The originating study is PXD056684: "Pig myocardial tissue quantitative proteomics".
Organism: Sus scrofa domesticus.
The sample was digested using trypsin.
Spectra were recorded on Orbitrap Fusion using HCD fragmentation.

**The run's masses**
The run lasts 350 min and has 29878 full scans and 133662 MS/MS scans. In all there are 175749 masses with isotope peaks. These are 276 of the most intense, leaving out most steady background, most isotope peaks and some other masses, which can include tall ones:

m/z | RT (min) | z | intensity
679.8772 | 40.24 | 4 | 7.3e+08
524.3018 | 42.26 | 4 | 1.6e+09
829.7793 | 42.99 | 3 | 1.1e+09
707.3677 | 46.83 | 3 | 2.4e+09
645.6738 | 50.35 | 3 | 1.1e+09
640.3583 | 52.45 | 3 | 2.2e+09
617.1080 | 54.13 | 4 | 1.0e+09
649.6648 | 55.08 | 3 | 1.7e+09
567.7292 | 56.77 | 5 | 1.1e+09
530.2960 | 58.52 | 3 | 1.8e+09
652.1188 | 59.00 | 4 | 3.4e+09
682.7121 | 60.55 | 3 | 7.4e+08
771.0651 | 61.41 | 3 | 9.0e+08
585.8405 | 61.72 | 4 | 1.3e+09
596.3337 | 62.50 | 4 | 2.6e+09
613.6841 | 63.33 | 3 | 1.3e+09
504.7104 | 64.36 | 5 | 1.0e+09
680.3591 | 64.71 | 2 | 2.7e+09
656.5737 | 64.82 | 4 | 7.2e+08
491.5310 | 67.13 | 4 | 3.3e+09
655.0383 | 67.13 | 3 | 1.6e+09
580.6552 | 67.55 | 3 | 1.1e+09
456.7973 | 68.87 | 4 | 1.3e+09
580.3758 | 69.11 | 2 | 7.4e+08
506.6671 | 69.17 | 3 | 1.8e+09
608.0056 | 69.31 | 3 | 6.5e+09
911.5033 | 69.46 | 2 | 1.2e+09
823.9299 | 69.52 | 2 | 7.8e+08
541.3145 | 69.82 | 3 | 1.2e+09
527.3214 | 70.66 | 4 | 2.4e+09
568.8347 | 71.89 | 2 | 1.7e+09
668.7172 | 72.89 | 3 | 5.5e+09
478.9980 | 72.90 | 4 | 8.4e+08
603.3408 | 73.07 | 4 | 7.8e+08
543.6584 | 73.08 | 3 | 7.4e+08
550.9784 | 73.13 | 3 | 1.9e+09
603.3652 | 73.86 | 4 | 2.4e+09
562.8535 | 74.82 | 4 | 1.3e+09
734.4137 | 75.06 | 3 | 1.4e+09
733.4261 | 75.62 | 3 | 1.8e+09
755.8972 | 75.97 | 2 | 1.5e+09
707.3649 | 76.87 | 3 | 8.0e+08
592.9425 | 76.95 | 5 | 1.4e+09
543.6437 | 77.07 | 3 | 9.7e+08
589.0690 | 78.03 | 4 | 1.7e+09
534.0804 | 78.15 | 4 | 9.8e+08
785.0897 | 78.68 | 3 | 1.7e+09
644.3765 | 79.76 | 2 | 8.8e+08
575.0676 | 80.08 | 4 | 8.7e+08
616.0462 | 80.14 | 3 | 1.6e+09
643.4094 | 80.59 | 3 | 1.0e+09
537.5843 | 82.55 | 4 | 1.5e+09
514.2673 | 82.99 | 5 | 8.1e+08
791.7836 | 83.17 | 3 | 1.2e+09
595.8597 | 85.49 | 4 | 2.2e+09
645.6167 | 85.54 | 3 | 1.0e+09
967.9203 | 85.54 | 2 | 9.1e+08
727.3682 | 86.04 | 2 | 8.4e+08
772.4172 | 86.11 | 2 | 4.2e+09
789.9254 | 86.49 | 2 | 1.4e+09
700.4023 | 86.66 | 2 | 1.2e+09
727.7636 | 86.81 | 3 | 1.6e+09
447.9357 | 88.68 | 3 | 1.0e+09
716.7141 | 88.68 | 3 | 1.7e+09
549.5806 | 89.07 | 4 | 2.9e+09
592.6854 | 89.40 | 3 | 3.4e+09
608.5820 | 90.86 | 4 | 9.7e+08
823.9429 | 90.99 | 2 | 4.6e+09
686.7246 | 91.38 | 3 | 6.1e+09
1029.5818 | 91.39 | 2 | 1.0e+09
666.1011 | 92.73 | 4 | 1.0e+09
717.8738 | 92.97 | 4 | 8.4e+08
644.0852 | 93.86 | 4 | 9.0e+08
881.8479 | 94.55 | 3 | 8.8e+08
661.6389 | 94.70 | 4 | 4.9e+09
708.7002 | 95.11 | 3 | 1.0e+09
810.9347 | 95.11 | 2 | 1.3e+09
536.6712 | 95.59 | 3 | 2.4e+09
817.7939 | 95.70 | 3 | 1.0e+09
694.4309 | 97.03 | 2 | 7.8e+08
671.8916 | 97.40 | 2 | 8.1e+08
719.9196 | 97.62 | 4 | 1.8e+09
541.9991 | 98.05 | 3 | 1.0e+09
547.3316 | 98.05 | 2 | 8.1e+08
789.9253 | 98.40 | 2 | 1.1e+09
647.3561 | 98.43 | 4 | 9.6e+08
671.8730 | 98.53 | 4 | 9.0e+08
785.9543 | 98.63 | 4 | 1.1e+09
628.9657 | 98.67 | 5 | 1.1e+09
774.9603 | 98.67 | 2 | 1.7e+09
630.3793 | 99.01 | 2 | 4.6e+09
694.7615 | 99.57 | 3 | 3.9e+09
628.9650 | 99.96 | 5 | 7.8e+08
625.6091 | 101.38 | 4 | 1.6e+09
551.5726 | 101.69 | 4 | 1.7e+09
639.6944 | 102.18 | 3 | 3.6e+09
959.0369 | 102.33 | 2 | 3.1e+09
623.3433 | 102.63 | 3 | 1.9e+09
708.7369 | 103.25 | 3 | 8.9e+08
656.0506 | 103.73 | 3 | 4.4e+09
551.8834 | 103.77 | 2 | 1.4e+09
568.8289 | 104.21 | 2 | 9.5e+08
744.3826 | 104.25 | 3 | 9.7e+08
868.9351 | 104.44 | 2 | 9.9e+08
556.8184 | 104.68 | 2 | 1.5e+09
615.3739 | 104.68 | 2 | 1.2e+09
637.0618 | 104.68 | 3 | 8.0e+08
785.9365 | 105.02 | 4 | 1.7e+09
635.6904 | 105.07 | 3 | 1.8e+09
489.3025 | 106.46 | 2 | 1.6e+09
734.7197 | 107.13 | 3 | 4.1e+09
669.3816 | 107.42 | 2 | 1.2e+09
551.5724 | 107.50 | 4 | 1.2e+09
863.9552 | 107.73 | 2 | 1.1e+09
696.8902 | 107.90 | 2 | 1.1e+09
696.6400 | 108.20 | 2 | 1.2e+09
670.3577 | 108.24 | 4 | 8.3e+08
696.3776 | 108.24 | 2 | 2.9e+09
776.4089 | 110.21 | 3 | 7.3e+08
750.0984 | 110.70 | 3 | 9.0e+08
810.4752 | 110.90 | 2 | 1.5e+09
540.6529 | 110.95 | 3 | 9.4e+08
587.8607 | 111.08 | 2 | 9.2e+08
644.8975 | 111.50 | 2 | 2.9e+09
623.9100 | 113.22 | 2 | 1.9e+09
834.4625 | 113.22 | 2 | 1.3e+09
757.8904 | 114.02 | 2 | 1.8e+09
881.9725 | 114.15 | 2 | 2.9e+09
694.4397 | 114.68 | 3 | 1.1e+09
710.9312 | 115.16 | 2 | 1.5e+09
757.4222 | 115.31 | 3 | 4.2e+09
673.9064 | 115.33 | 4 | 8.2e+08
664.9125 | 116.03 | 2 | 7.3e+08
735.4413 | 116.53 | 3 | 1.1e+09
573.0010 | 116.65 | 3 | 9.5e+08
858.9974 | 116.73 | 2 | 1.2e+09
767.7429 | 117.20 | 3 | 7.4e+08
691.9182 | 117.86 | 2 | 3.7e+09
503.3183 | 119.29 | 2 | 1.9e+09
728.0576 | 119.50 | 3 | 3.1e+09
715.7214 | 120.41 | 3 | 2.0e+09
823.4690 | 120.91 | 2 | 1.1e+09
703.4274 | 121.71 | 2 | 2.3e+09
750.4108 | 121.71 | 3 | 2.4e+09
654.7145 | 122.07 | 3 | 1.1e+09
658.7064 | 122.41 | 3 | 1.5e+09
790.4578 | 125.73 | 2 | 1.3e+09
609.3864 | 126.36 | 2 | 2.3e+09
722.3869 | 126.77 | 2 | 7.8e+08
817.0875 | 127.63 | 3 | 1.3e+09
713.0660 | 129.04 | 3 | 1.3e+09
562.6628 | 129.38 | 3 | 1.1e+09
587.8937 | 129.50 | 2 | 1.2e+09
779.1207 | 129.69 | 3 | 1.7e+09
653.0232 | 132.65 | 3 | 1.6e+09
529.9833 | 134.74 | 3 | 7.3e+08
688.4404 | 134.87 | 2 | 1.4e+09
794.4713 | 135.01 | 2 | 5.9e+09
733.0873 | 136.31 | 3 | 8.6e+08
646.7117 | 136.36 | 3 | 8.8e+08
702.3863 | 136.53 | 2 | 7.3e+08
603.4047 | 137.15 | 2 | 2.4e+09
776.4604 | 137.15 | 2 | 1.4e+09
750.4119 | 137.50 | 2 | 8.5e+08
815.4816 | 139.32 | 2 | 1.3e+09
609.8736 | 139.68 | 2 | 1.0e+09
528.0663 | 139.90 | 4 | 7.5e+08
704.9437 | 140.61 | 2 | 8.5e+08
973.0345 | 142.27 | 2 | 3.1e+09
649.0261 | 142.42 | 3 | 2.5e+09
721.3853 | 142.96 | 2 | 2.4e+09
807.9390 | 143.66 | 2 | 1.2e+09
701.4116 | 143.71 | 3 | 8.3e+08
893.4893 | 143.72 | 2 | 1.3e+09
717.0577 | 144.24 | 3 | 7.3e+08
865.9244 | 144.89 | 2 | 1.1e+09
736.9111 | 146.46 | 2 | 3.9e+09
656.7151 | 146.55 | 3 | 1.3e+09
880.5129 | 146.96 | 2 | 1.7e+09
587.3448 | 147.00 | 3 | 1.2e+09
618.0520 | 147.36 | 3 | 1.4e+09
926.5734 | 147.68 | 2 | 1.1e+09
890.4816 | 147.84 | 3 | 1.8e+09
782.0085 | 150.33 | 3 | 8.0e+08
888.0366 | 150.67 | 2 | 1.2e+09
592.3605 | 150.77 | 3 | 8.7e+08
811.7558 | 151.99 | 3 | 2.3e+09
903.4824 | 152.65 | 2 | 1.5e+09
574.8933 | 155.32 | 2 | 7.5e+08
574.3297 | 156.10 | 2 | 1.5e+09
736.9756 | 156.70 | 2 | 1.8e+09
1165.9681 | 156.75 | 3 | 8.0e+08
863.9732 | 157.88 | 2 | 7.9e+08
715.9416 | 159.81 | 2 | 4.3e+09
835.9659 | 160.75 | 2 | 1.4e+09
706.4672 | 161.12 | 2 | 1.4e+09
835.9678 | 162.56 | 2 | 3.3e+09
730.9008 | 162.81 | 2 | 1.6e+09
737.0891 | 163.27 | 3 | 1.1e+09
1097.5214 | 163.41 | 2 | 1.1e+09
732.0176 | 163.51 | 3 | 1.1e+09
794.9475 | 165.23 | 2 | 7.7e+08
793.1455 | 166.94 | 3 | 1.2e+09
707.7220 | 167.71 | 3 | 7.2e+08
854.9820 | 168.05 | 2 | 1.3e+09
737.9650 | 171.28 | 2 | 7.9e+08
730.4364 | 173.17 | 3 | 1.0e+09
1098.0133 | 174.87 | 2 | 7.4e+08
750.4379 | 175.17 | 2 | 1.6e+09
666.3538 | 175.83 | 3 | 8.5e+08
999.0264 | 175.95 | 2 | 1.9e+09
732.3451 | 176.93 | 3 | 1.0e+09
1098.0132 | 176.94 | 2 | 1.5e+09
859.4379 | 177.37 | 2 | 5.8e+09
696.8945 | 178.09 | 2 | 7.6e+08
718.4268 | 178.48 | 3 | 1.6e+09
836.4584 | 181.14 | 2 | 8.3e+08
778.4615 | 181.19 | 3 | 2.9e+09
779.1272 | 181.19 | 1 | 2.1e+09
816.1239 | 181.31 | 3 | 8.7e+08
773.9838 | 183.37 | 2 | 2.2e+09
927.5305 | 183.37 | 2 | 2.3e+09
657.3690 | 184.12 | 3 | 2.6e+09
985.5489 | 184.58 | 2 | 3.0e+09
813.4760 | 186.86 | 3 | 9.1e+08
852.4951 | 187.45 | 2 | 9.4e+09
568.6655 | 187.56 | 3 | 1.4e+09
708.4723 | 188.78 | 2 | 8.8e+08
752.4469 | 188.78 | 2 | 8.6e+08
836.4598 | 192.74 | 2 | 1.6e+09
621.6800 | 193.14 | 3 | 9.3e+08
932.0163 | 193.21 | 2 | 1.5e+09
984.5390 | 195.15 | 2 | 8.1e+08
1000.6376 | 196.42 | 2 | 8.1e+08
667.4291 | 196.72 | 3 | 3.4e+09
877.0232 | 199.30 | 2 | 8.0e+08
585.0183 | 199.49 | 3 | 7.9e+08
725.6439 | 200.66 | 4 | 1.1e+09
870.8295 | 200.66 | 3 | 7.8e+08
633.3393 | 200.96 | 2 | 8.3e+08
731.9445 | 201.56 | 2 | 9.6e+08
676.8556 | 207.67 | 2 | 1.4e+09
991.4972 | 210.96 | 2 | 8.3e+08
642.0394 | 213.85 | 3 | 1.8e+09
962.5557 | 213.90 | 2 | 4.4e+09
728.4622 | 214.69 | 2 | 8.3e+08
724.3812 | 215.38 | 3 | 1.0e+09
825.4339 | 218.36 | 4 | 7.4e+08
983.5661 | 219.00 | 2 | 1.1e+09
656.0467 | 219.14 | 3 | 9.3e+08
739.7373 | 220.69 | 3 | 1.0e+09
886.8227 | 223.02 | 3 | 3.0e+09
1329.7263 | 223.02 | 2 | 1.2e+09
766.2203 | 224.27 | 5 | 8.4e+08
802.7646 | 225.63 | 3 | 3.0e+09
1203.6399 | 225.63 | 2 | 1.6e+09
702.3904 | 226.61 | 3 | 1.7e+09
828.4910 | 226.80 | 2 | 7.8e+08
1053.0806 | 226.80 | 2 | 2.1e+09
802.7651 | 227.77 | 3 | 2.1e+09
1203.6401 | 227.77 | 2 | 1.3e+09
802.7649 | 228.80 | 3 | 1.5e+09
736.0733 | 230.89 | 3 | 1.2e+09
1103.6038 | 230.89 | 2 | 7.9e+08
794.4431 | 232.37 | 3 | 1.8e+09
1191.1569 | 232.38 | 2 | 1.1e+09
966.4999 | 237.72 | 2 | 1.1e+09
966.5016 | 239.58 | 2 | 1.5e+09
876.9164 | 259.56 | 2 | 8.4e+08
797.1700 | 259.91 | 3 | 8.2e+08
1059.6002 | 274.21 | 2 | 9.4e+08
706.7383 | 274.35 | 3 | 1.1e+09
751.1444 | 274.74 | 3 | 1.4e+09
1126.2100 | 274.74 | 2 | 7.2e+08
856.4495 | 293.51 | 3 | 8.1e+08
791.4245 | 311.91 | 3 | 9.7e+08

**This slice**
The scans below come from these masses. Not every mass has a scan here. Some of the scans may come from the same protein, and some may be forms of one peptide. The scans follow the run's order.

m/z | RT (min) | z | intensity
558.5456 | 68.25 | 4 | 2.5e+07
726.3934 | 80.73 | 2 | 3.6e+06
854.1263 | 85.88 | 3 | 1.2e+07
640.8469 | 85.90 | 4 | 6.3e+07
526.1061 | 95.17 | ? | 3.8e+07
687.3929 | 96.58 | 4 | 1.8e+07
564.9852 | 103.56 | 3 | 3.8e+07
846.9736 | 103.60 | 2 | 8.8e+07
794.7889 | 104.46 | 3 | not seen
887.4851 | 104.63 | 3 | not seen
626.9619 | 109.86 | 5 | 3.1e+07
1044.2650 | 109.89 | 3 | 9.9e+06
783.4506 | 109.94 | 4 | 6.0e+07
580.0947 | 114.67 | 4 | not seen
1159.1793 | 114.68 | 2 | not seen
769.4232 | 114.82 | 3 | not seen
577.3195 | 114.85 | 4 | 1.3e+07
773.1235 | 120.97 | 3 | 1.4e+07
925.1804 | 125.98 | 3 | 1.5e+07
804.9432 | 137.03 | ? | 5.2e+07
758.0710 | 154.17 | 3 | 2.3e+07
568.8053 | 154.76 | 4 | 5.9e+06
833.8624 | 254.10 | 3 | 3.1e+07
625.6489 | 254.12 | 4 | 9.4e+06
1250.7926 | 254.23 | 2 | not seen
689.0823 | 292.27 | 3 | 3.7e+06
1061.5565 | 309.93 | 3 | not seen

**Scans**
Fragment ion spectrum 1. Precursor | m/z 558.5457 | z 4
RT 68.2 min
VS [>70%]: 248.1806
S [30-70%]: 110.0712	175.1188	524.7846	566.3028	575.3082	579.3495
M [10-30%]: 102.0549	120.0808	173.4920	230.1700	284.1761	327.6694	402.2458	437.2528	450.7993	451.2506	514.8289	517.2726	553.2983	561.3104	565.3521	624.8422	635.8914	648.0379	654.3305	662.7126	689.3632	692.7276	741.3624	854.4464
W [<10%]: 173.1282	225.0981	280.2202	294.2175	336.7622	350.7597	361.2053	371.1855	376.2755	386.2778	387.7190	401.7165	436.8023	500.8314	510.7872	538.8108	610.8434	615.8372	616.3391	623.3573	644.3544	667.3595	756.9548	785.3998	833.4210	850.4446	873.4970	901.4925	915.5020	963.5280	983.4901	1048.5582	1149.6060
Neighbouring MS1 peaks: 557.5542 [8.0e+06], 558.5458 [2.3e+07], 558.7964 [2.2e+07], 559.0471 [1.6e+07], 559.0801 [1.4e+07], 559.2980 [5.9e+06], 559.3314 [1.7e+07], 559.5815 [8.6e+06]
Proposed sequence: (+229.16)-ERESAVFTVELSHDNIR, 99%
Interpreted peaks: {"y1": 175.1188, "y3": 402.2458, "y4": 517.2726, "y5": 654.3305, "y5^2": 327.6694, "y6": 741.3624, "y6^2": 371.1855, "y7": 854.4464, "y8": 983.4901, "b3": 644.3544, "b5^2": 401.7165, "b6": 901.4925, "b6^2": 451.2506, "b7": 1048.5582, "b7^2": 524.7846, "b8": 1149.6060, "b8^2": 575.3082, "b9^2": 624.8422, "b10^2": 689.3632, "b5-NH3": 785.3998, "b8-H2O^2": 566.3028, "b9-H2O^2": 615.8372, "a6": 873.4970, "internal SH": 225.0981, "imm E": 102.0549, "imm H": 110.0712, "imm F": 120.0808, "whole tag": 230.1700, "b9-H2O^2 13C": 616.3391}

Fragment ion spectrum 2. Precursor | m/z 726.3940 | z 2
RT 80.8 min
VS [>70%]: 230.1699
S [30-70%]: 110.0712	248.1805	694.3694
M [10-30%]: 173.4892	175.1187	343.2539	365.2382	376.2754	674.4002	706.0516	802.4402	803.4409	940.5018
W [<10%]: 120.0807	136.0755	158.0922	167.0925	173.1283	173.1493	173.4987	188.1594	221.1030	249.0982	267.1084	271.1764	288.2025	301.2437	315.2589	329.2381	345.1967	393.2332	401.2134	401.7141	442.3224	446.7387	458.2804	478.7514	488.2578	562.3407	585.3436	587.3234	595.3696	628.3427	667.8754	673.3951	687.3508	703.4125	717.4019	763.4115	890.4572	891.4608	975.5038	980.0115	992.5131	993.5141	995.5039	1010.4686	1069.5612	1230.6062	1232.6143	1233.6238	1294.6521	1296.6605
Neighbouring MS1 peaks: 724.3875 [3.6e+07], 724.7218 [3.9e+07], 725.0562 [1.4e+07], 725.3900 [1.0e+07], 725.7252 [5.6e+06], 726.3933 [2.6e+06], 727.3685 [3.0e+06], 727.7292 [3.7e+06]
Proposed sequence: (+229.16)-LVSMDDEGK(+229.16), 90%
Interpreted peaks: {"y1": 376.2754, "y3": 562.3407, "y7": 1010.4686, "b1": 343.2539, "b2": 442.3224, "b6": 890.4572, "a1": 315.2589, "whole tag": 230.1699}

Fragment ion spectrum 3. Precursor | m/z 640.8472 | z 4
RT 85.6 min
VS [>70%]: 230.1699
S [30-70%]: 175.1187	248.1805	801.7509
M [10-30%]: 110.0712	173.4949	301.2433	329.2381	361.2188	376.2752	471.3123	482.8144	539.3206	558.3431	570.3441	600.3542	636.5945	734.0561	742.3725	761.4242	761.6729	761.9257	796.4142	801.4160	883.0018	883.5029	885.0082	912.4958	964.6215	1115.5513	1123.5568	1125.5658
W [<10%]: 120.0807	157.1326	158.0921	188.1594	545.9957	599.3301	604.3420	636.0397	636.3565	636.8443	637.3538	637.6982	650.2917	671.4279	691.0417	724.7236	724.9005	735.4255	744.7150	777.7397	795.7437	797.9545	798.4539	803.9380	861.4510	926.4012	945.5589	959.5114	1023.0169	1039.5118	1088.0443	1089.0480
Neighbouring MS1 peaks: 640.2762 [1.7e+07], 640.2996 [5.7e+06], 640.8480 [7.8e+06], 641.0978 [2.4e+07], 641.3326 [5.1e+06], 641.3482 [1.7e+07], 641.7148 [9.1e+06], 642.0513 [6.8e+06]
Proposed sequence: (+229.16)-VFEK(+229.16)DEAK(+229.16)FEC(+57.02)EVSR, 99%
Interpreted peaks: {"y1": 175.1187, "y3": 361.2188, "y5": 650.2917, "y7": 926.4012, "y10^2": 742.3725, "y14^3": 744.7150, "b1": 329.2381, "b5^2": 539.3206, "b10^3": 637.6982, "b11^3": 691.0417, "b12^3": 734.0561, "y1-NH3": 158.0921, "b9-NH3^2": 883.0018, "a1": 301.2433, "precursor-NH3^4": 636.5945, "internal EAK(+229.16)": 558.3431, "imm F": 120.0807, "whole tag": 230.1699, "precursor-NH3^4 13C": 636.8443, "b9-NH3^2 13C": 883.5029}

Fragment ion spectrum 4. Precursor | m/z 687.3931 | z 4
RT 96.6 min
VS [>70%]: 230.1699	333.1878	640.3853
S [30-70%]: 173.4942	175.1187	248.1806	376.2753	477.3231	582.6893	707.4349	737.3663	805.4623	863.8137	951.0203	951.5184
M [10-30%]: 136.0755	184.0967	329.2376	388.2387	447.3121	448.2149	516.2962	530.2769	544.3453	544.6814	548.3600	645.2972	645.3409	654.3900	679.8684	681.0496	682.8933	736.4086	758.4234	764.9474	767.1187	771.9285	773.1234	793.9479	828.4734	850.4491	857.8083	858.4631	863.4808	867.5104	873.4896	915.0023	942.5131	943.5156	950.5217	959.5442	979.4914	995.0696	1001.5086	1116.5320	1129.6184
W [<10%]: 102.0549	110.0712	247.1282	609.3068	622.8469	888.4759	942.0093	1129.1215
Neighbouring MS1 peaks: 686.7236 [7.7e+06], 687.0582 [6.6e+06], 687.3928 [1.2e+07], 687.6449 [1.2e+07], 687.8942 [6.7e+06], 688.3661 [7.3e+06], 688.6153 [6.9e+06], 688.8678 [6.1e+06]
Proposed sequence: (+229.16)-GTQEIAGDDK(+229.16)IELIK(+229.16)DGTR, 99%
Interpreted peaks: {"y1": 175.1187, "y3": 333.1878, "y4": 448.2149, "y10^3": 544.3453, "y11^3": 582.6893, "y13^2": 959.5442, "y14^2": 995.0696, "b2": 388.2387, "b3": 516.2962, "b4": 645.3409, "b5": 758.4234, "b8": 1001.5086, "b9": 1116.5320, "b11^2": 793.9479, "b12^2": 858.4631, "b13^2": 915.0023, "b15^3": 767.1187, "precursor-H2O^4": 682.8933, "imm E": 102.0549, "whole tag": 230.1699, "y10^3 13C": 544.6814}

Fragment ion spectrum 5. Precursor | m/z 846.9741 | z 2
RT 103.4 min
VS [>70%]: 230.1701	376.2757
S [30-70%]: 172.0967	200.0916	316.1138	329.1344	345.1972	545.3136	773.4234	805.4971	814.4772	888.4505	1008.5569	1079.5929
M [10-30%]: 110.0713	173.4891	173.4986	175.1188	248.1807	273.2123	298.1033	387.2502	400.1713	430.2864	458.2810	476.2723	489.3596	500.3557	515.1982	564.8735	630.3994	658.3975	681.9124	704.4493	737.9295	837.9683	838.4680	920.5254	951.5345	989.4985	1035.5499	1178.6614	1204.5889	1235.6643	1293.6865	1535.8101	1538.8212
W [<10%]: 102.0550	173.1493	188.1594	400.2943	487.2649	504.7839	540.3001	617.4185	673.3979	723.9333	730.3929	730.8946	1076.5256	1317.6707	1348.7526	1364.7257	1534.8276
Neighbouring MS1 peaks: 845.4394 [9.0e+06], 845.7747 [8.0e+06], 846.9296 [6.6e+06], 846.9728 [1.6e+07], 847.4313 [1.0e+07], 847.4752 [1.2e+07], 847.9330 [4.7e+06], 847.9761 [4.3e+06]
Proposed sequence: (+229.16)-DLSIDDTSQIK(+229.16), 99%
Interpreted peaks: {"y1": 376.2757, "y2": 489.3596, "y3": 617.4185, "y4": 704.4493, "y5": 805.4971, "y6": 920.5254, "y7": 1035.5499, "y9": 1235.6643, "y10": 1348.7526, "b1": 345.1972, "b2": 458.2810, "b3": 545.3136, "b4": 658.3975, "b5": 773.4234, "b6": 888.4505, "b7": 989.4985, "b8": 1076.5256, "b9": 1204.5889, "b10": 1317.6707, "a2": 430.2864, "a4": 630.3994, "precursor-H2O^2": 837.9683, "precursor-NH3^2": 838.4680, "whole tag": 230.1701}

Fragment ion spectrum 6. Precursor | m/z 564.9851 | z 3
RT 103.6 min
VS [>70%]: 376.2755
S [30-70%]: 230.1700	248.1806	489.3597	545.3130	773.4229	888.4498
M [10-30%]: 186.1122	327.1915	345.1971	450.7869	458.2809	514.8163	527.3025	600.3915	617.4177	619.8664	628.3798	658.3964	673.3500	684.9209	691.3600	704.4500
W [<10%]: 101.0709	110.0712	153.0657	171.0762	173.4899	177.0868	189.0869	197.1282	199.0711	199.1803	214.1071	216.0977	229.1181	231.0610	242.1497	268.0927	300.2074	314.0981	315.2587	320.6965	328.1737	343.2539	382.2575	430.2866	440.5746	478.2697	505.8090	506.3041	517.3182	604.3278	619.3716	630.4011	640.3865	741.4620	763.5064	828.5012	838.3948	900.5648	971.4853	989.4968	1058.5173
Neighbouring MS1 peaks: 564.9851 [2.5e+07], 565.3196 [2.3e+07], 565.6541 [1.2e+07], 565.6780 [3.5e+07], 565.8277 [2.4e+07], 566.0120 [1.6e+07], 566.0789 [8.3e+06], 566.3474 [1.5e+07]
Same neutral mass as scan 5, at another charge and at about the same time. Shared peaks include scan 5's b4, b5, b6, b7, y1, y2, y3 and y4.
Proposed sequence: (+229.16)-DLSIDDTSQIK(+229.16), 99%
Interpreted peaks: {"y1": 376.2755, "y2": 489.3597, "y3": 617.4177, "y4": 704.4500, "b1": 345.1971, "b2": 458.2809, "b3": 545.3130, "b4": 658.3964, "b5": 773.4229, "b6": 888.4498, "b7": 989.4968, "y3-NH3": 600.3915, "b3-H2O": 527.3025, "b4-H2O": 640.3865, "b7-H2O": 971.4853, "b8-H2O": 1058.5173, "a2": 430.2866, "a3": 517.3182, "a4": 630.4011, "internal TS-H2O": 171.0762, "internal TS": 189.0869, "internal SQ": 216.0977, "internal ID": 229.1181, "internal DD": 231.0610, "internal QI": 242.1497, "imm Q": 101.0709, "whole tag": 230.1700}

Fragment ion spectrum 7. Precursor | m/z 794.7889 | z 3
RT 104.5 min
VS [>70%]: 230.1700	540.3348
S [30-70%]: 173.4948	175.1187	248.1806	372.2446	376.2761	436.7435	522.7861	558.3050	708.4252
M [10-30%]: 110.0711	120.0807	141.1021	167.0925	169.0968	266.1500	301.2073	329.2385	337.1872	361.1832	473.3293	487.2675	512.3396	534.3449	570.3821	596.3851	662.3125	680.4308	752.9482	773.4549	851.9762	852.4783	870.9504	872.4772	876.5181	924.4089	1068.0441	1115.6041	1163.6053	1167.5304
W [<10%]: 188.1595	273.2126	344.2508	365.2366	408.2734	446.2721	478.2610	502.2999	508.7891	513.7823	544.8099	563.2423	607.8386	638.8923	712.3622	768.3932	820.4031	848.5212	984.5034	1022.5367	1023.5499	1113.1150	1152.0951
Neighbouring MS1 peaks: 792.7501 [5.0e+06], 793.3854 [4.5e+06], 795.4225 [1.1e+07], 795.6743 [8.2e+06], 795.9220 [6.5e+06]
Proposed sequence: (+229.16)-VEK(+229.16)PLH(+57.02)GVEVFVGETAR, 40%
Interpreted peaks: {"y1": 175.1187, "y11": 1163.6053, "b1": 329.2385, "b3^2": 408.2734, "b7^2": 638.8923, "b9^2": 752.9482, "imm H": 110.0711, "imm F": 120.0807, "whole tag": 230.1700}

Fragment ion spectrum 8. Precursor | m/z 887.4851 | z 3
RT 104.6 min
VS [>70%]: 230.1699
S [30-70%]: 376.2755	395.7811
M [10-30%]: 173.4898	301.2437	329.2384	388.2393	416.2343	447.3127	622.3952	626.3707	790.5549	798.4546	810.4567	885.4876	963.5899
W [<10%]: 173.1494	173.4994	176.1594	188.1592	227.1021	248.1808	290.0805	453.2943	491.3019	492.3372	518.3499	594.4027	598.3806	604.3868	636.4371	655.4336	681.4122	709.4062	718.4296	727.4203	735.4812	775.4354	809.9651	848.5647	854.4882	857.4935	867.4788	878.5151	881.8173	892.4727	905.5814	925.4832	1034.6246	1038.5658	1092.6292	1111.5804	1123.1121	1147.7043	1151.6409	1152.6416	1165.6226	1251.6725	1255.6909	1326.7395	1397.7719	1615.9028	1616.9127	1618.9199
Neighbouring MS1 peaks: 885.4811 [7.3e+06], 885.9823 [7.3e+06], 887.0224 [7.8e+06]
Proposed sequence: (+229.16)-GEPLTASPEC(+57.02)EIIEDGK(+229.16)K(+229.16), 99%
Interpreted peaks: {"y1": 376.2755, "y3": 790.5549, "y3^2": 395.7811, "y4": 905.5814, "y4^2": 453.2943, "y5": 1034.6246, "y6": 1147.7043, "y9^2": 775.4354, "y16^2": 1123.1121, "b2": 416.2343, "b4": 626.3707, "b5": 727.4203, "b6": 798.4546, "b7": 885.4876, "b9": 1111.5804, "b5-H2O": 709.4062, "b7-H2O": 867.4788, "a2": 388.2393, "a7": 857.4935, "precursor-NH3^3": 881.8173, "whole tag": 230.1699}

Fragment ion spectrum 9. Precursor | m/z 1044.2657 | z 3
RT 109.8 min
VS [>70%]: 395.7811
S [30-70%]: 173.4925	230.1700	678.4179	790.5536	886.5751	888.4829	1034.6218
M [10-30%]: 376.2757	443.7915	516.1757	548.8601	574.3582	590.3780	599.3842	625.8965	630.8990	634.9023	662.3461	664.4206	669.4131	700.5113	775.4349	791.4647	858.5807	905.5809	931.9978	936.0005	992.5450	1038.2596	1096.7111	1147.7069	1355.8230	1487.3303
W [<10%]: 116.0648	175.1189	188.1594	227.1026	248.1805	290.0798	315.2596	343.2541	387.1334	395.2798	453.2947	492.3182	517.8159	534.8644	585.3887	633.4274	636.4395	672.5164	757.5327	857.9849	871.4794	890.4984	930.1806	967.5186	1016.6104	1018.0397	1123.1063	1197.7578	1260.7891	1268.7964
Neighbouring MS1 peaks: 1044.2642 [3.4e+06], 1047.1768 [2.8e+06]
Relative to scan 8, this peptide measures about 470.34 Da heavier. Recurring here: scan 8's y3, y3^2, y4, y4^2, y5, y6, y9^2 and y16^2. Moved by the same mass: scan 8's b2 to 886.5751 (b4 here), b4 to 1096.7111 (b6 here), b5 to 1197.7578 (b7 here), b6 to 1268.7964 (b8 here), b7 to 1355.8230 (b9 here).
Proposed sequence: (+229.16)-LK(+229.16)GEPLTASPEC(+57.02)EIIEDGK(+229.16)K(+229.16), 99%
Interpreted peaks: {"y1": 376.2757, "y3": 790.5536, "y3^2": 395.7811, "y4": 905.5809, "y4^2": 453.2947, "y5": 1034.6218, "y5^2": 517.8159, "y6": 1147.7069, "y6^2": 574.3582, "y7": 1260.7891, "y7^2": 630.8990, "y9^2": 775.4349, "y11^2": 888.4829, "y12^2": 931.9978, "y13^2": 967.5186, "y14^2": 1018.0397, "y16^2": 1123.1063, "y19^3": 930.1806, "b1": 343.2541, "b2": 700.5113, "b3": 757.5327, "b4": 886.5751, "b4^2": 443.7915, "b5^2": 492.3182, "b6": 1096.7111, "b6^2": 548.8601, "b7": 1197.7578, "b7^2": 599.3842, "b8": 1268.7964, "b8^2": 634.9023, "b9": 1355.8230, "b9^2": 678.4179, "b11^2": 791.4647, "b12^2": 871.4794, "b13^2": 936.0005, "b14^2": 992.5450, "y5-H2O": 1016.6104, "b7-H2O^2": 590.3780, "b8-H2O^2": 625.8965, "b9-H2O^2": 669.4131, "a1": 315.2596, "a2": 672.5164, "a4": 858.5807, "precursor-H2O^3": 1038.2596, "internal EP": 227.1026, "internal EC(+57.02)": 290.0798, "internal PEC(+57.02)": 387.1334, "internal PEC(+57.02)E": 516.1757, "whole tag": 230.1700}

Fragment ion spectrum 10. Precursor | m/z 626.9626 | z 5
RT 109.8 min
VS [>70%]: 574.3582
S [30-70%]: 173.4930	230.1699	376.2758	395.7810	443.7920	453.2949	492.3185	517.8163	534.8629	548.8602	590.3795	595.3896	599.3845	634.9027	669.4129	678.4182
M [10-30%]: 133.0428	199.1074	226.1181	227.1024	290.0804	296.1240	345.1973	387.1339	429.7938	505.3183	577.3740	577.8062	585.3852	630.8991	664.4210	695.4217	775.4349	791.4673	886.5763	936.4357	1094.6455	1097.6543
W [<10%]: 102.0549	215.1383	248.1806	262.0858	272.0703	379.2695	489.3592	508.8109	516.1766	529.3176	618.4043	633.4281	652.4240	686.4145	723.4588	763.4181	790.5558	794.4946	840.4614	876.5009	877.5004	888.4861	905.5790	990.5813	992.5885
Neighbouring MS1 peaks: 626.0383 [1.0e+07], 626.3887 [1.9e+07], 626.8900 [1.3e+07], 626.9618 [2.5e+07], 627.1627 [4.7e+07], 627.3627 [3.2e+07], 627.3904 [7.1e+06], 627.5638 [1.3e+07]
The same neutral mass as scan 9, at another charge and at about the same time. Shared peaks include that scan's y3^2, y4, y4^2, y5^2, y6^2, y7^2, y9^2 and y11^2.
Proposed sequence: (+229.16)-LK(+229.16)GEPLTASPEC(+57.02)EIIEDGK(+229.16)K(+229.16), 99%
Interpreted peaks: {"y1": 376.2758, "y3": 790.5558, "y3^2": 395.7810, "y4": 905.5790, "y4^2": 453.2949, "y5^2": 517.8163, "y6^2": 574.3582, "y7^2": 630.8991, "y8^2": 695.4217, "y9^2": 775.4349, "y11^2": 888.4861, "b3^2": 379.2695, "b4": 886.5763, "b4^2": 443.7920, "b5^2": 492.3185, "b6^2": 548.8602, "b7^2": 599.3845, "b8^2": 634.9027, "b9^2": 678.4182, "b11^2": 791.4673, "y5-H2O^2": 508.8109, "y8-H2O^2": 686.4145, "b7-H2O^2": 590.3795, "b9-H2O^2": 669.4129, "internal EP-CO": 199.1074, "internal LT": 215.1383, "internal EP": 227.1024, "internal EC(+57.02)-CO": 262.0858, "internal EC(+57.02)-H2O": 272.0703, "internal EC(+57.02)": 290.0804, "internal PEC(+57.02)": 387.1339, "internal PEC(+57.02)E": 516.1766, "imm E": 102.0549, "imm C(cam)": 133.0428, "whole tag": 230.1699}
Likely co-fragmented peptide: (+229.16)-DIAAYIK(+229.16), charge 2, m/z 626.39; its peaks: y2 489.3592, b3 529.3176, y3 652.4240, y4 723.4588, b5 763.4181, y5 794.4946, b6 876.5009

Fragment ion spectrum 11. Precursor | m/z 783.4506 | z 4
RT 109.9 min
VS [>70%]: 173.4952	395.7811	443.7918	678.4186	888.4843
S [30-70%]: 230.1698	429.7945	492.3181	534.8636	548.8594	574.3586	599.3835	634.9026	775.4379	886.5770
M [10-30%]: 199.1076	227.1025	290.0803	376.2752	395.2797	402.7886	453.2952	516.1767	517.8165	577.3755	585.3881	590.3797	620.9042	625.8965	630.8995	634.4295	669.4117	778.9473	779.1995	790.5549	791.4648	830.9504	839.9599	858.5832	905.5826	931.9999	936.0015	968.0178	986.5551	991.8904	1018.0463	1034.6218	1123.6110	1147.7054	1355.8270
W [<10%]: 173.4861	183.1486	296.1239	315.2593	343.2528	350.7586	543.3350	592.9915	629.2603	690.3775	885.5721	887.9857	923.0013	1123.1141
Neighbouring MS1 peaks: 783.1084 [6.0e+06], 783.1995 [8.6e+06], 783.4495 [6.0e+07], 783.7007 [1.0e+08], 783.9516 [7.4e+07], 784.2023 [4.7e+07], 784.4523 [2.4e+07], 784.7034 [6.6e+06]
The same neutral mass as scan 9, in a different charge state and at about the same time. The peaks in common include scan 9's y6, y6^2, y7^2, y9^2, y11^2, y12^2, y14^2 and y16^2.
Proposed sequence: (+229.16)-LK(+229.16)GEPLTASPEC(+57.02)EIIEDGK(+229.16)K(+229.16), 99%
Interpreted peaks: {"y1": 376.2752, "y3": 790.5549, "y3^2": 395.7811, "y4": 905.5826, "y4^2": 453.2952, "y5": 1034.6218, "y5^2": 517.8165, "y6": 1147.7054, "y6^2": 574.3586, "y7^2": 630.8995, "y9^2": 775.4379, "y10^2": 839.9599, "y11^2": 888.4843, "y12^2": 931.9999, "y14^2": 1018.0463, "y16^2": 1123.1141, "b1": 343.2528, "b2^2": 350.7586, "b4": 886.5770, "b4^2": 443.7918, "b5^2": 492.3181, "b6^2": 548.8594, "b7^2": 599.3835, "b8^2": 634.9026, "b9": 1355.8270, "b9^2": 678.4186, "b11^2": 791.4648, "b13^2": 936.0015, "y10-H2O^2": 830.9504, "y12-H2O^2": 923.0013, "b7-H2O^2": 590.3797, "b8-H2O^2": 625.8965, "b9-H2O^2": 669.4117, "a1": 315.2593, "a4": 858.5832, "precursor-H2O^4": 778.9473, "precursor-NH3^4": 779.1995, "internal EP-CO": 199.1076, "internal EP": 227.1025, "internal EC(+57.02)": 290.0803, "internal PEC(+57.02)E": 516.1767, "internal PEC(+57.02)EI": 629.2603, "whole tag": 230.1698, "y16^2 13C": 1123.6110}

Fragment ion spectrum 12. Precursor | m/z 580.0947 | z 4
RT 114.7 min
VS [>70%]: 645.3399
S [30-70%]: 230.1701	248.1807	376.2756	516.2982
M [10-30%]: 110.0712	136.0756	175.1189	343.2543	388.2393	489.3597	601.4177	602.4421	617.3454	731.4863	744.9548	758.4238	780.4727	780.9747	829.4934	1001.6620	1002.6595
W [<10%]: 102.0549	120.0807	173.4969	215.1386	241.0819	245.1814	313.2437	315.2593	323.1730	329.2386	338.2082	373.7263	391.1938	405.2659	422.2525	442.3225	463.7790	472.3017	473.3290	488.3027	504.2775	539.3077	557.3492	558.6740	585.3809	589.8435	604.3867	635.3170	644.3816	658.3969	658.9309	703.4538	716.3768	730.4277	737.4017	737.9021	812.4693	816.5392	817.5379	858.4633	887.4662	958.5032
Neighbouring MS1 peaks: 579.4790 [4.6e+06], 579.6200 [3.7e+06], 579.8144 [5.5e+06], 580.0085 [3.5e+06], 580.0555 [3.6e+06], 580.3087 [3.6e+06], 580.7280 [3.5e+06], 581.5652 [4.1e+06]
Compared with scan 4, this peptide measures about 429.19 Da lighter. The peaks in common include that scan's b2, b3, b4, b5 and b12^2. Shifted by that mass, divided by the ion's charge: that scan's y13^2 to 744.9548 (y9^2 here), y14^2 to 780.4727 (y10^2 here).
Proposed sequence: (+229.16)-GTQEIAGDDK(+229.16)IELIK(+229.16), 99%
Interpreted peaks: {"y1": 376.2756, "y2": 489.3597, "y2^2": 245.1814, "y3": 602.4421, "y4": 731.4863, "y6^2": 601.4177, "y7^2": 658.9309, "y9^2": 744.9548, "y10^2": 780.4727, "b2": 388.2393, "b3": 516.2982, "b4": 645.3399, "b5": 758.4238, "b10^2": 737.4017, "b12^2": 858.4633, "a3": 488.3027, "a4": 617.3454, "a5": 730.4277, "imm E": 102.0549, "whole tag": 230.1701, "b10^2 13C": 737.9021, "y10^2 13C": 780.9747}

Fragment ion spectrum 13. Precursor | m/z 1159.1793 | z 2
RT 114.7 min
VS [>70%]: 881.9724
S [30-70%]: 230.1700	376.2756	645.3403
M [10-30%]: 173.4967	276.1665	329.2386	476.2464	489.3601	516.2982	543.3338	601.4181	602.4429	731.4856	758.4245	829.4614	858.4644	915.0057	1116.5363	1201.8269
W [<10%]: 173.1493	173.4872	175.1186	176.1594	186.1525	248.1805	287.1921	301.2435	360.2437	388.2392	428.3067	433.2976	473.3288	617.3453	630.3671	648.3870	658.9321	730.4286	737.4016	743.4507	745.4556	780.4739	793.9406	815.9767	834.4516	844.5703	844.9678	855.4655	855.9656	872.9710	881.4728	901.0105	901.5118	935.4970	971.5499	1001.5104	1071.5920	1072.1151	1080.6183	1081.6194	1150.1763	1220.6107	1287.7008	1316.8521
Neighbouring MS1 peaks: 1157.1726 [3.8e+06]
Same neutral mass as scan 12, at another charge and at about the same time. Recurring here: scan 12's b10^2, b12^2, y1, y2, y3, y4, y7^2 and y10^2.
Proposed sequence: (+229.16)-GTQEIAGDDK(+229.16)IELIK(+229.16), 99%
Interpreted peaks: {"y1": 376.2756, "y2": 489.3601, "y3": 602.4429, "y4": 731.4856, "y5": 844.5703, "y6": 1201.8269, "y7": 1316.8521, "y7^2": 658.9321, "y10^2": 780.4739, "b1": 287.1921, "b2": 388.2392, "b3": 516.2982, "b4": 645.3403, "b5": 758.4245, "b6": 829.4614, "b8": 1001.5104, "b9": 1116.5363, "b10^2": 737.4016, "b11^2": 793.9406, "b12^2": 858.4644, "b13^2": 915.0057, "b14^2": 971.5499, "a2": 360.2437, "a4": 617.3453, "a5": 730.4286, "precursor-H2O^2": 1150.1763, "whole tag": 230.1700}

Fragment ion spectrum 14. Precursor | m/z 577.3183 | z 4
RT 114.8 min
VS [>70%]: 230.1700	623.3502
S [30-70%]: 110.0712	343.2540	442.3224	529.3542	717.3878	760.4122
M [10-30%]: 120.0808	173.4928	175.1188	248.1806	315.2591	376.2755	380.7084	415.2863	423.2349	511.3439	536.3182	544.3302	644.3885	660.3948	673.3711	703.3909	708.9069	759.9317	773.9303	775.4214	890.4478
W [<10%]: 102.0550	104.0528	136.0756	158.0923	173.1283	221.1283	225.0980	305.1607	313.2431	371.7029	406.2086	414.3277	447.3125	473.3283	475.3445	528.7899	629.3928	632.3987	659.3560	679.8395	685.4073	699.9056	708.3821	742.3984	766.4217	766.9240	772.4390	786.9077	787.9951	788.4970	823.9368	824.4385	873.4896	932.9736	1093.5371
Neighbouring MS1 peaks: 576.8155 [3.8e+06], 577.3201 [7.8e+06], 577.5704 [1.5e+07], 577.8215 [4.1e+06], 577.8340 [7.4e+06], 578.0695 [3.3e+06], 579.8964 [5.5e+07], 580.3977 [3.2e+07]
Compared with scan 2, the neutral mass is about 854.47 Da heavier. Recurring here: scan 2's b1, b2 and b6.
Proposed sequence: (+229.16)-LVSMDDEGK(+229.16)IHSITFR, 99%
Interpreted peaks: {"y1": 175.1188, "y3": 423.2349, "y4": 536.3182, "y5": 623.3502, "y6": 760.4122, "y6^2": 380.7084, "y7": 873.4896, "y9^2": 644.3885, "y10^2": 708.9069, "y11^2": 766.4217, "y12^2": 823.9368, "y14^2": 932.9736, "b1": 343.2540, "b2": 442.3224, "b3": 529.3542, "b4": 660.3948, "b5": 775.4214, "b6": 890.4478, "b9^2": 717.3878, "b10^2": 773.9303, "y1-NH3": 158.0923, "y2-NH3": 305.1607, "y3-NH3": 406.2086, "y6-H2O": 742.3984, "y6-H2O^2": 371.7029, "y10-H2O^2": 699.9056, "b3-H2O": 511.3439, "b9-H2O^2": 708.3821, "a1": 315.2591, "a2": 414.3277, "a4": 632.3987, "internal HS": 225.0980, "internal GK(+229.16)": 415.2863, "internal EGK(+229.16)": 544.3302, "internal DEGK(+229.16)": 659.3560, "imm E": 102.0550, "imm M": 104.0528, "imm H": 110.0712, "imm F": 120.0808, "whole tag": 230.1700, "y11^2 13C": 766.9240, "y12^2 13C": 824.4385}

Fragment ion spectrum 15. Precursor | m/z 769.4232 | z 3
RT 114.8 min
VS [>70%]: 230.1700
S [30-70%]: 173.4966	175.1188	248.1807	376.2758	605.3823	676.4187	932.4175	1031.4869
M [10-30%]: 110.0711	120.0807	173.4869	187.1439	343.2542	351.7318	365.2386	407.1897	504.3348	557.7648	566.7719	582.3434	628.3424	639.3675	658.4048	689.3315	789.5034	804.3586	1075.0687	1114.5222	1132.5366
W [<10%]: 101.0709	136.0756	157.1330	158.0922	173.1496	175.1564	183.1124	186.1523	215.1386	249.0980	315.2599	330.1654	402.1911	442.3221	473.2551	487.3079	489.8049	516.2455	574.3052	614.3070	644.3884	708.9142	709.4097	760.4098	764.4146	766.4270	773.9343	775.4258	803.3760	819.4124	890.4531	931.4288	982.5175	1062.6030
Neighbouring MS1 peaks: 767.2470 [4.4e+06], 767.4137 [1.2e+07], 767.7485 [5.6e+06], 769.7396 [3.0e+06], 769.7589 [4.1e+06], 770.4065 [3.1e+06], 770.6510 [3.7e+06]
Same neutral mass as scan 14, at another charge and at about the same time. The peaks in common include scan 14's b5, b6, b10^2, y1, y6, y9^2, y10^2 and y11^2.
Proposed sequence: (+229.16)-LVSMDDEGK(+229.16)IHSITFR, 90%
Interpreted peaks: {"y1": 175.1188, "y6": 760.4098, "y9^2": 644.3884, "y10^2": 708.9142, "y11^2": 766.4270, "y15^2": 982.5175, "b1": 343.2542, "b2": 442.3221, "b5": 775.4258, "b6": 890.4531, "b10^2": 773.9343, "y1-NH3": 158.0922, "a1": 315.2599, "imm H": 110.0711, "imm F": 120.0807, "whole tag": 230.1700, "y10^2 13C": 709.4097}

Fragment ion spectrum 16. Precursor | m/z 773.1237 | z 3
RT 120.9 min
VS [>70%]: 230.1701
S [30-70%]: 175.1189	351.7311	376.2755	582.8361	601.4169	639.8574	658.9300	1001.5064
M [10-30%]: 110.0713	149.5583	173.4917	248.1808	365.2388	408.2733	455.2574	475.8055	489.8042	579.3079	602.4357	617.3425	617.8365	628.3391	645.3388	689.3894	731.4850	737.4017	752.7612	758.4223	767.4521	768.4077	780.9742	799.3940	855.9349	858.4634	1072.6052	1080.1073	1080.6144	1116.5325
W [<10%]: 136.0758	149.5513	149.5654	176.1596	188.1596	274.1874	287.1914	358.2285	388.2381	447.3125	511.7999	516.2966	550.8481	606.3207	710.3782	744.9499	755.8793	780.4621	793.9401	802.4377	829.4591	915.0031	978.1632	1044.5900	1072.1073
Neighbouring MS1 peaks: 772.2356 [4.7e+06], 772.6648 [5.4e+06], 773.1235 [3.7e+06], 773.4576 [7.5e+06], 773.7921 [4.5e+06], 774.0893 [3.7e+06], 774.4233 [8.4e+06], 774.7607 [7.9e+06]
Same neutral mass as scan 12, in a different charge state, but 6 min later. The peaks in common include that scan's b5, b10^2, b12^2, y1, y4, y6^2, y7^2 and y9^2.
Proposed sequence: (+229.16)-GTQEIAGDDK(+229.16)IELIK(+229.16), 99%
Interpreted peaks: {"y1": 376.2755, "y4": 731.4850, "y6^2": 601.4169, "y7^2": 658.9300, "y9^2": 744.9499, "b1": 287.1914, "b2": 388.2381, "b3": 516.2966, "b4": 645.3388, "b5": 758.4223, "b6": 829.4591, "b8": 1001.5064, "b9": 1116.5325, "b10^2": 737.4017, "b11^2": 793.9401, "b12^2": 858.4634, "b13^2": 915.0031, "a4": 617.3425, "precursor-NH3^3": 767.4521, "whole tag": 230.1701}

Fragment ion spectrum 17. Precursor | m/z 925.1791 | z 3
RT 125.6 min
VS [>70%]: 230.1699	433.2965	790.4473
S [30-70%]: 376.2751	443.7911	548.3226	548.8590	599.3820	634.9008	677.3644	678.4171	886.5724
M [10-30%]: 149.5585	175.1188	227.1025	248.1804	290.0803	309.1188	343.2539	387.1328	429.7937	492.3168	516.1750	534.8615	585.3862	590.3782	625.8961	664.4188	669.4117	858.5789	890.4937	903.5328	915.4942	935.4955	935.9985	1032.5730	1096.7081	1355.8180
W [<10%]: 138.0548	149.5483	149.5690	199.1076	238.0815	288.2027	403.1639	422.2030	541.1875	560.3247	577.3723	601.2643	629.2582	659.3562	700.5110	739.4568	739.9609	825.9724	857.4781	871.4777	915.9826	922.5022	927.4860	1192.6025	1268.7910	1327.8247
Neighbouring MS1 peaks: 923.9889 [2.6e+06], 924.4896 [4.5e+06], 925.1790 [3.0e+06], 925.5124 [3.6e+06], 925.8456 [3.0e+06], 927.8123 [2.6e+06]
Compared with scan 11, the neutral mass is about 357.26 Da lighter. Shared peaks include scan 11's b5^2, b6^2, b7^2, b8^2, b9, b9^2, b13^2 and y1. Moved by the same mass: that scan's y3 to 433.2965 (y2 here), y4 to 548.3226 (y3 here), y5 to 677.3644 (y4 here), y6 to 790.4473 (y5 here).
Proposed sequence: (+229.16)-LK(+229.16)GEPLTASPEC(+57.02)EIIEDGK(+229.16), 99%
Interpreted peaks: {"y1": 376.2751, "y2": 433.2965, "y3": 548.3226, "y4": 677.3644, "y5": 790.4473, "y6": 903.5328, "y7": 1032.5730, "y8": 1192.6025, "b1": 343.2539, "b2": 700.5110, "b4": 886.5724, "b4^2": 443.7911, "b5^2": 492.3168, "b6": 1096.7081, "b6^2": 548.8590, "b7^2": 599.3820, "b8": 1268.7910, "b8^2": 634.9008, "b9": 1355.8180, "b9^2": 678.4171, "b12^2": 871.4777, "b13^2": 935.9985, "y4-H2O": 659.3562, "b7-H2O^2": 590.3782, "b8-H2O^2": 625.8961, "b9-H2O^2": 669.4117, "b13-NH3^2": 927.4860, "a4": 858.5789, "a9": 1327.8247, "internal EP-CO": 199.1076, "internal EP": 227.1025, "internal EC(+57.02)": 290.0803, "internal PEC(+57.02)": 387.1328, "internal C(+57.02)EI": 403.1639, "internal PEC(+57.02)E": 516.1750, "internal PEC(+57.02)EI": 629.2582, "whole tag": 230.1699}

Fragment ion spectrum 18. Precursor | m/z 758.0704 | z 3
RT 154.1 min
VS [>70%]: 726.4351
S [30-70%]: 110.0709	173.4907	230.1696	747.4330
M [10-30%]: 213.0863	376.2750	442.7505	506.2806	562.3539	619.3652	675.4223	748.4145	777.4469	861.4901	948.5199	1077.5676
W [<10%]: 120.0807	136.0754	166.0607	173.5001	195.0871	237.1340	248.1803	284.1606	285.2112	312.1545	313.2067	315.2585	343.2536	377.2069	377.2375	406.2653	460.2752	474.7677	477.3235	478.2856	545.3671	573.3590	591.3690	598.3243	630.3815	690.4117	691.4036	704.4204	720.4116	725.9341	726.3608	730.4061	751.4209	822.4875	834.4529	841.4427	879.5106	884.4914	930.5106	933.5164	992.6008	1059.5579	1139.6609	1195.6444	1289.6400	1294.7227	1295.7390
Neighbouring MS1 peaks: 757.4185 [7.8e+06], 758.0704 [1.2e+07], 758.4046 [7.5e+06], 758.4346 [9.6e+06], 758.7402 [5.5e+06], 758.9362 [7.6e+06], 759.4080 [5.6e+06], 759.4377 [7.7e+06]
Proposed sequence: (+229.16)-FEIELSEPDVHGQWK(+229.16), 99%
Interpreted peaks: {"y1": 376.2750, "y2": 562.3539, "y3": 690.4117, "y4": 747.4330, "y5": 884.4914, "y5^2": 442.7505, "y8": 1195.6444, "y8^2": 598.3243, "b1": 377.2375, "b2": 506.2806, "b3": 619.3652, "b5": 861.4901, "b6": 948.5199, "b7": 1077.5676, "b9": 1289.6400, "b6-H2O": 930.5106, "b7-H2O": 1059.5579, "a2": 478.2856, "a3": 591.3690, "internal HG": 195.0871, "internal PD": 213.0863, "internal VH": 237.1340, "internal PDV": 312.1545, "imm H": 110.0709, "imm F": 120.0807, "whole tag": 230.1696}
Likely co-fragmented peptide: (+229.16)-M(+15.99)FLGFPTTK(+229.16), charge 2, m/z 758.44; its peaks: y2 477.3235, y4 675.4223, y5 822.4875, b5 841.4427, y6 879.5106, y7 992.6008, y8 1139.6609

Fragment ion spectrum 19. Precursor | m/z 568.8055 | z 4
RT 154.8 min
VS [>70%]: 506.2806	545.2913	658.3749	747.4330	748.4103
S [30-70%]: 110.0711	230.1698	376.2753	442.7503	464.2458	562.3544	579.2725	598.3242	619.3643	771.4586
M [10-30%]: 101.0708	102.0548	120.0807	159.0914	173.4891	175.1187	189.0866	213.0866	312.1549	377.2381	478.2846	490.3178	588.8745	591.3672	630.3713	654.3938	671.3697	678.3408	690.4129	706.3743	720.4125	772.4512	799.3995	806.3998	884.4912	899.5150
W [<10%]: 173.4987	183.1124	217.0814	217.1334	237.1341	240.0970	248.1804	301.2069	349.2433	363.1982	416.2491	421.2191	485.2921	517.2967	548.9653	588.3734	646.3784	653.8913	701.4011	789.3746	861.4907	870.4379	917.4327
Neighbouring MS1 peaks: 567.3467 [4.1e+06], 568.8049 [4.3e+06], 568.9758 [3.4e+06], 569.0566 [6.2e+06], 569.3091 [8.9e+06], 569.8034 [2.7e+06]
The same neutral mass as scan 18, in a different charge state. The peaks in common include that scan's b5, y1, y2, y3, y4, y5, y5^2 and y8^2.
Proposed sequence: (+229.16)-FEIELSEPDVHGQWK(+229.16), 99%
Interpreted peaks: {"y1": 376.2753, "y2": 562.3544, "y3": 690.4129, "y4": 747.4330, "y5": 884.4912, "y5^2": 442.7503, "y8^2": 598.3242, "b1": 377.2381, "b2": 506.2806, "b3": 619.3643, "b4": 748.4103, "b5": 861.4907, "a1": 349.2433, "a2": 478.2846, "a3": 591.3672, "a4": 720.4125, "internal SE-CO": 189.0866, "internal PD": 213.0866, "internal SE": 217.0814, "internal VH": 237.1341, "internal PDV": 312.1549, "imm Q": 101.0708, "imm E": 102.0548, "imm H": 110.0711, "imm F": 120.0807, "imm W": 159.0914, "whole tag": 230.1698}
Likely co-fragmented peptide: (+229.16)-WELLQQVDTSTR, charge 3, m/z 568.98; its peaks: y1 175.1187, y3 363.1982, y4 464.2458, b2 545.2913, y5 579.2725, b3 658.3749, y6 678.3408, b4 771.4586, y7 806.3998, b5 899.5150

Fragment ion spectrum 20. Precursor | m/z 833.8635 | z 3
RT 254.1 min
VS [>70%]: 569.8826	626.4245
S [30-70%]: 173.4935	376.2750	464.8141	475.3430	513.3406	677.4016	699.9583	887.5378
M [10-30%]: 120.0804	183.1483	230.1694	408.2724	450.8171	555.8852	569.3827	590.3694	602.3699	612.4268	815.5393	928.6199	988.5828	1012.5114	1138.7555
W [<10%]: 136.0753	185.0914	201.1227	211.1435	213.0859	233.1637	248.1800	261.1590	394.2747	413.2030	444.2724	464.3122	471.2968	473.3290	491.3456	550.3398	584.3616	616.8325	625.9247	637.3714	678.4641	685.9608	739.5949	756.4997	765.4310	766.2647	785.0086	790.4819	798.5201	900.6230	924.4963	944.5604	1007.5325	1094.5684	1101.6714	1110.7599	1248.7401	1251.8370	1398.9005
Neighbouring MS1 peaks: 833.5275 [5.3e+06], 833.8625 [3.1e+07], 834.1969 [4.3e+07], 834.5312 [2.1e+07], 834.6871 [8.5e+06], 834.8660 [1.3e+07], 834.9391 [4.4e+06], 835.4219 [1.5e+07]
Proposed sequence: (+229.16)-VK(+229.16)ELPLIFITPLSDVK(+229.16), 99%
Interpreted peaks: {"y1": 376.2750, "y2": 475.3430, "y3": 590.3694, "y4": 677.4016, "y5": 790.4819, "y6": 887.5378, "y6^2": 444.2724, "y7": 988.5828, "y8": 1101.6714, "y9": 1248.7401, "b3": 815.5393, "b3^2": 408.2724, "b4": 928.6199, "b4^2": 464.8141, "b5^2": 513.3406, "b6": 1138.7555, "b6^2": 569.8826, "b7": 1251.8370, "b7^2": 626.4245, "b8": 1398.9005, "b8^2": 699.9583, "b9^2": 756.4997, "a4": 900.6230, "a6": 1110.7599, "internal LP-CO": 183.1483, "internal LS": 201.1227, "internal LP": 211.1435, "internal IF-CO": 233.1637, "internal IF": 261.1590, "internal PLSD": 413.2030, "internal PLIF": 471.2968, "imm F": 120.0804, "whole tag": 230.1694}

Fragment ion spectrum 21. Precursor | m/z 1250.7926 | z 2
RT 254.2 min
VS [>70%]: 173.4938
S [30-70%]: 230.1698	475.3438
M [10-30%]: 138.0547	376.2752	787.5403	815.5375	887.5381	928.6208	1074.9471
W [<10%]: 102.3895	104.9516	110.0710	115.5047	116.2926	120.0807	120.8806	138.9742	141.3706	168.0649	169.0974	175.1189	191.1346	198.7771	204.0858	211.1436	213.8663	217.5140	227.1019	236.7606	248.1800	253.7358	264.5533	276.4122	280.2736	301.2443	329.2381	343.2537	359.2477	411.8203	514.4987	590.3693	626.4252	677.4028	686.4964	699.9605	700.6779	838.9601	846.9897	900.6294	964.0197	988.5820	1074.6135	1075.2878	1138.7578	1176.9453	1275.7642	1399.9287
Proposed sequence: (+229.16)-VK(+229.16)ELPLIFITPLSDVK(+229.16) selected as M+1, 99%
Interpreted peaks: {"y1": 376.2752, "y2": 475.3438, "y3": 590.3693, "y4": 677.4028, "y6": 887.5381, "y7": 988.5820, "b1": 329.2381, "b2": 686.4964, "b3": 815.5375, "b4": 928.6208, "b6": 1138.7578, "b8^2": 699.9605, "y1-NH3": 359.2477, "a1": 301.2443, "a3": 787.5403, "a4": 900.6294, "imm F": 120.0807, "whole tag": 230.1698}

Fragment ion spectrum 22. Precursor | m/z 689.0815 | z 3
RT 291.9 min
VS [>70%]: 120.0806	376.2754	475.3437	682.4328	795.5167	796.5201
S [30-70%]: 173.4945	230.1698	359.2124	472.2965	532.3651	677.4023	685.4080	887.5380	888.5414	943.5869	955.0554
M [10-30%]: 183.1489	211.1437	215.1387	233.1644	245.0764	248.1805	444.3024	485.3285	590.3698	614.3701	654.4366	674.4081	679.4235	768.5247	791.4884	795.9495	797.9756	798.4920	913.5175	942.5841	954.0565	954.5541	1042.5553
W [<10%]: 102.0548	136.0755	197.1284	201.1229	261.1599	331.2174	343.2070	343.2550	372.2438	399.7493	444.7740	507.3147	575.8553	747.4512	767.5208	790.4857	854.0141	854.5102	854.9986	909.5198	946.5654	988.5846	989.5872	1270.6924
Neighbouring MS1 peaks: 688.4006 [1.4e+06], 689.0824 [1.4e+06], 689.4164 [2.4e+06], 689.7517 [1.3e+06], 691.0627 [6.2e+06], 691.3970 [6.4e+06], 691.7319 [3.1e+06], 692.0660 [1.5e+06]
Proposed sequence: no reliable match

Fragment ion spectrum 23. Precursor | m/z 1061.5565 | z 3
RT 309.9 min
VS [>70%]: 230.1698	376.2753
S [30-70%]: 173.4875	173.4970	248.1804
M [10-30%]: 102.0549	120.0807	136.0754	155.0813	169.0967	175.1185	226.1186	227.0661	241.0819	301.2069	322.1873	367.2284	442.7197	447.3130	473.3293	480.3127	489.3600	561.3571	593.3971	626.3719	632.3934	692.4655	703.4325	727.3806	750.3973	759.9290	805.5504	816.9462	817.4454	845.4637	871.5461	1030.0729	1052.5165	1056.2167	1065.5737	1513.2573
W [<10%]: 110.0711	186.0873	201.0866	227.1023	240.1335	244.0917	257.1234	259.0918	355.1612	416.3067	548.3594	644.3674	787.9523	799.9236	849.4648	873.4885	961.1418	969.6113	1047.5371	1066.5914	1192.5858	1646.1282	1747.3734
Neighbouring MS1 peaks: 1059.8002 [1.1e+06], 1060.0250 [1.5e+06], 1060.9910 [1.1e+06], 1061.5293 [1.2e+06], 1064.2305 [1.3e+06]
Proposed sequence: (+229.16)-HILVLYNC(+57.02)QLDMTGEVSFQAANAK(+229.16) selected as M+2, 98%
Interpreted peaks: {"y1": 376.2753, "y2": 447.3130, "y3": 561.3571, "y4": 632.3934, "y5": 703.4325, "b1": 367.2284, "b2": 480.3127, "b3": 593.3971, "b4": 692.4655, "b5": 805.5504, "b11^2": 799.9236, "internal AAN": 257.1234, "imm E": 102.0549, "imm H": 110.0711, "imm F": 120.0807, "imm Y": 136.0754, "whole tag": 230.1698}

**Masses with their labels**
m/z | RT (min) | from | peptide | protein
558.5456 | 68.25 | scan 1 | (+229.16)-ERESAVFTVELSHDNIR | Titin (A0A8D1CN76)
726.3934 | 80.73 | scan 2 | (+229.16)-LVSMDDEGK(+229.16) | Titin (A0A8D1CN76)
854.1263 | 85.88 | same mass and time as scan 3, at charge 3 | (+229.16)-VFEK(+229.16)DEAK(+229.16)FEC(+57.02)EVSR | Titin (A0A8D1CN76)
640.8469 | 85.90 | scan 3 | (+229.16)-VFEK(+229.16)DEAK(+229.16)FEC(+57.02)EVSR | Titin (A0A8D1CN76)
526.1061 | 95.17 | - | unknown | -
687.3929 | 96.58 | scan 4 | (+229.16)-GTQEIAGDDK(+229.16)IELIK(+229.16)DGTR | Titin (A0A8D1CN76)
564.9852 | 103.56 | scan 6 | (+229.16)-DLSIDDTSQIK(+229.16) | Titin (A0A8D1CN76)
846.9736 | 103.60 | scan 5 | (+229.16)-DLSIDDTSQIK(+229.16) | Titin (A0A8D1CN76)
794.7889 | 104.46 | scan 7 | (+229.16)-VEK(+229.16)PLH(+57.02)GVEVFVGETAR (only a guess) | Titin (A0A8D1CN76), if the peptide is right
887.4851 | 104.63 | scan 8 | (+229.16)-GEPLTASPEC(+57.02)EIIEDGK(+229.16)K(+229.16) | Titin (A0A8D1CN76)
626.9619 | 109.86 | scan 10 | (+229.16)-LK(+229.16)GEPLTASPEC(+57.02)EIIEDGK(+229.16)K(+229.16) | Titin (A0A8D1CN76)
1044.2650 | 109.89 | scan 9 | (+229.16)-LK(+229.16)GEPLTASPEC(+57.02)EIIEDGK(+229.16)K(+229.16) | Titin (A0A8D1CN76)
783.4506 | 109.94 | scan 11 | (+229.16)-LK(+229.16)GEPLTASPEC(+57.02)EIIEDGK(+229.16)K(+229.16) | Titin (A0A8D1CN76)
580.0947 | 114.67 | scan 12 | (+229.16)-GTQEIAGDDK(+229.16)IELIK(+229.16) | Titin (A0A8D1CN76)
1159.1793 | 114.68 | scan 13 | (+229.16)-GTQEIAGDDK(+229.16)IELIK(+229.16) | Titin (A0A8D1CN76)
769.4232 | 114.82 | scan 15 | (+229.16)-LVSMDDEGK(+229.16)IHSITFR | Titin (A0A8D1CN76)
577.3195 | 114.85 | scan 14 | (+229.16)-LVSMDDEGK(+229.16)IHSITFR | Titin (A0A8D1CN76)
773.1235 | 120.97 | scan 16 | (+229.16)-GTQEIAGDDK(+229.16)IELIK(+229.16) | Titin (A0A8D1CN76)
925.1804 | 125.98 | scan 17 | (+229.16)-LK(+229.16)GEPLTASPEC(+57.02)EIIEDGK(+229.16) | Titin (A0A8D1CN76)
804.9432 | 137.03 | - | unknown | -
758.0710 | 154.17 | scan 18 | (+229.16)-FEIELSEPDVHGQWK(+229.16) | Titin (A0A8D1CN76)
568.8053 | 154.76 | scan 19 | (+229.16)-FEIELSEPDVHGQWK(+229.16) | Titin (A0A8D1CN76)
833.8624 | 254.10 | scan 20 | (+229.16)-VK(+229.16)ELPLIFITPLSDVK(+229.16) | Titin (A0A8D1CN76)
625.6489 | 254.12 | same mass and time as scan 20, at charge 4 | (+229.16)-VK(+229.16)ELPLIFITPLSDVK(+229.16) | Titin (A0A8D1CN76)
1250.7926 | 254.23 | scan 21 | (+229.16)-VK(+229.16)ELPLIFITPLSDVK(+229.16) selected as M+1 | Titin (A0A8D1CN76)
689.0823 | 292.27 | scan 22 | unknown | -
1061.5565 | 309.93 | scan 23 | (+229.16)-HILVLYNC(+57.02)QLDMTGEVSFQAANAK(+229.16) selected as M+2 | Titin (A0A8D1CN76)

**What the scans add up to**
- Scans 1, 2, 3, 4, 5, 6, 8, 9, 10, 11, 12, 13, 14, 15, 16, 17, 18, 19, 20, 21 and 23: 13 peptides of Titin (A0A8D1CN76). These scans cover residues 5367-5425, 5432-5462, 5472-5490, 5539-5555 and 5570-5596 of its 27023 residues. Scan 7 may belong here too.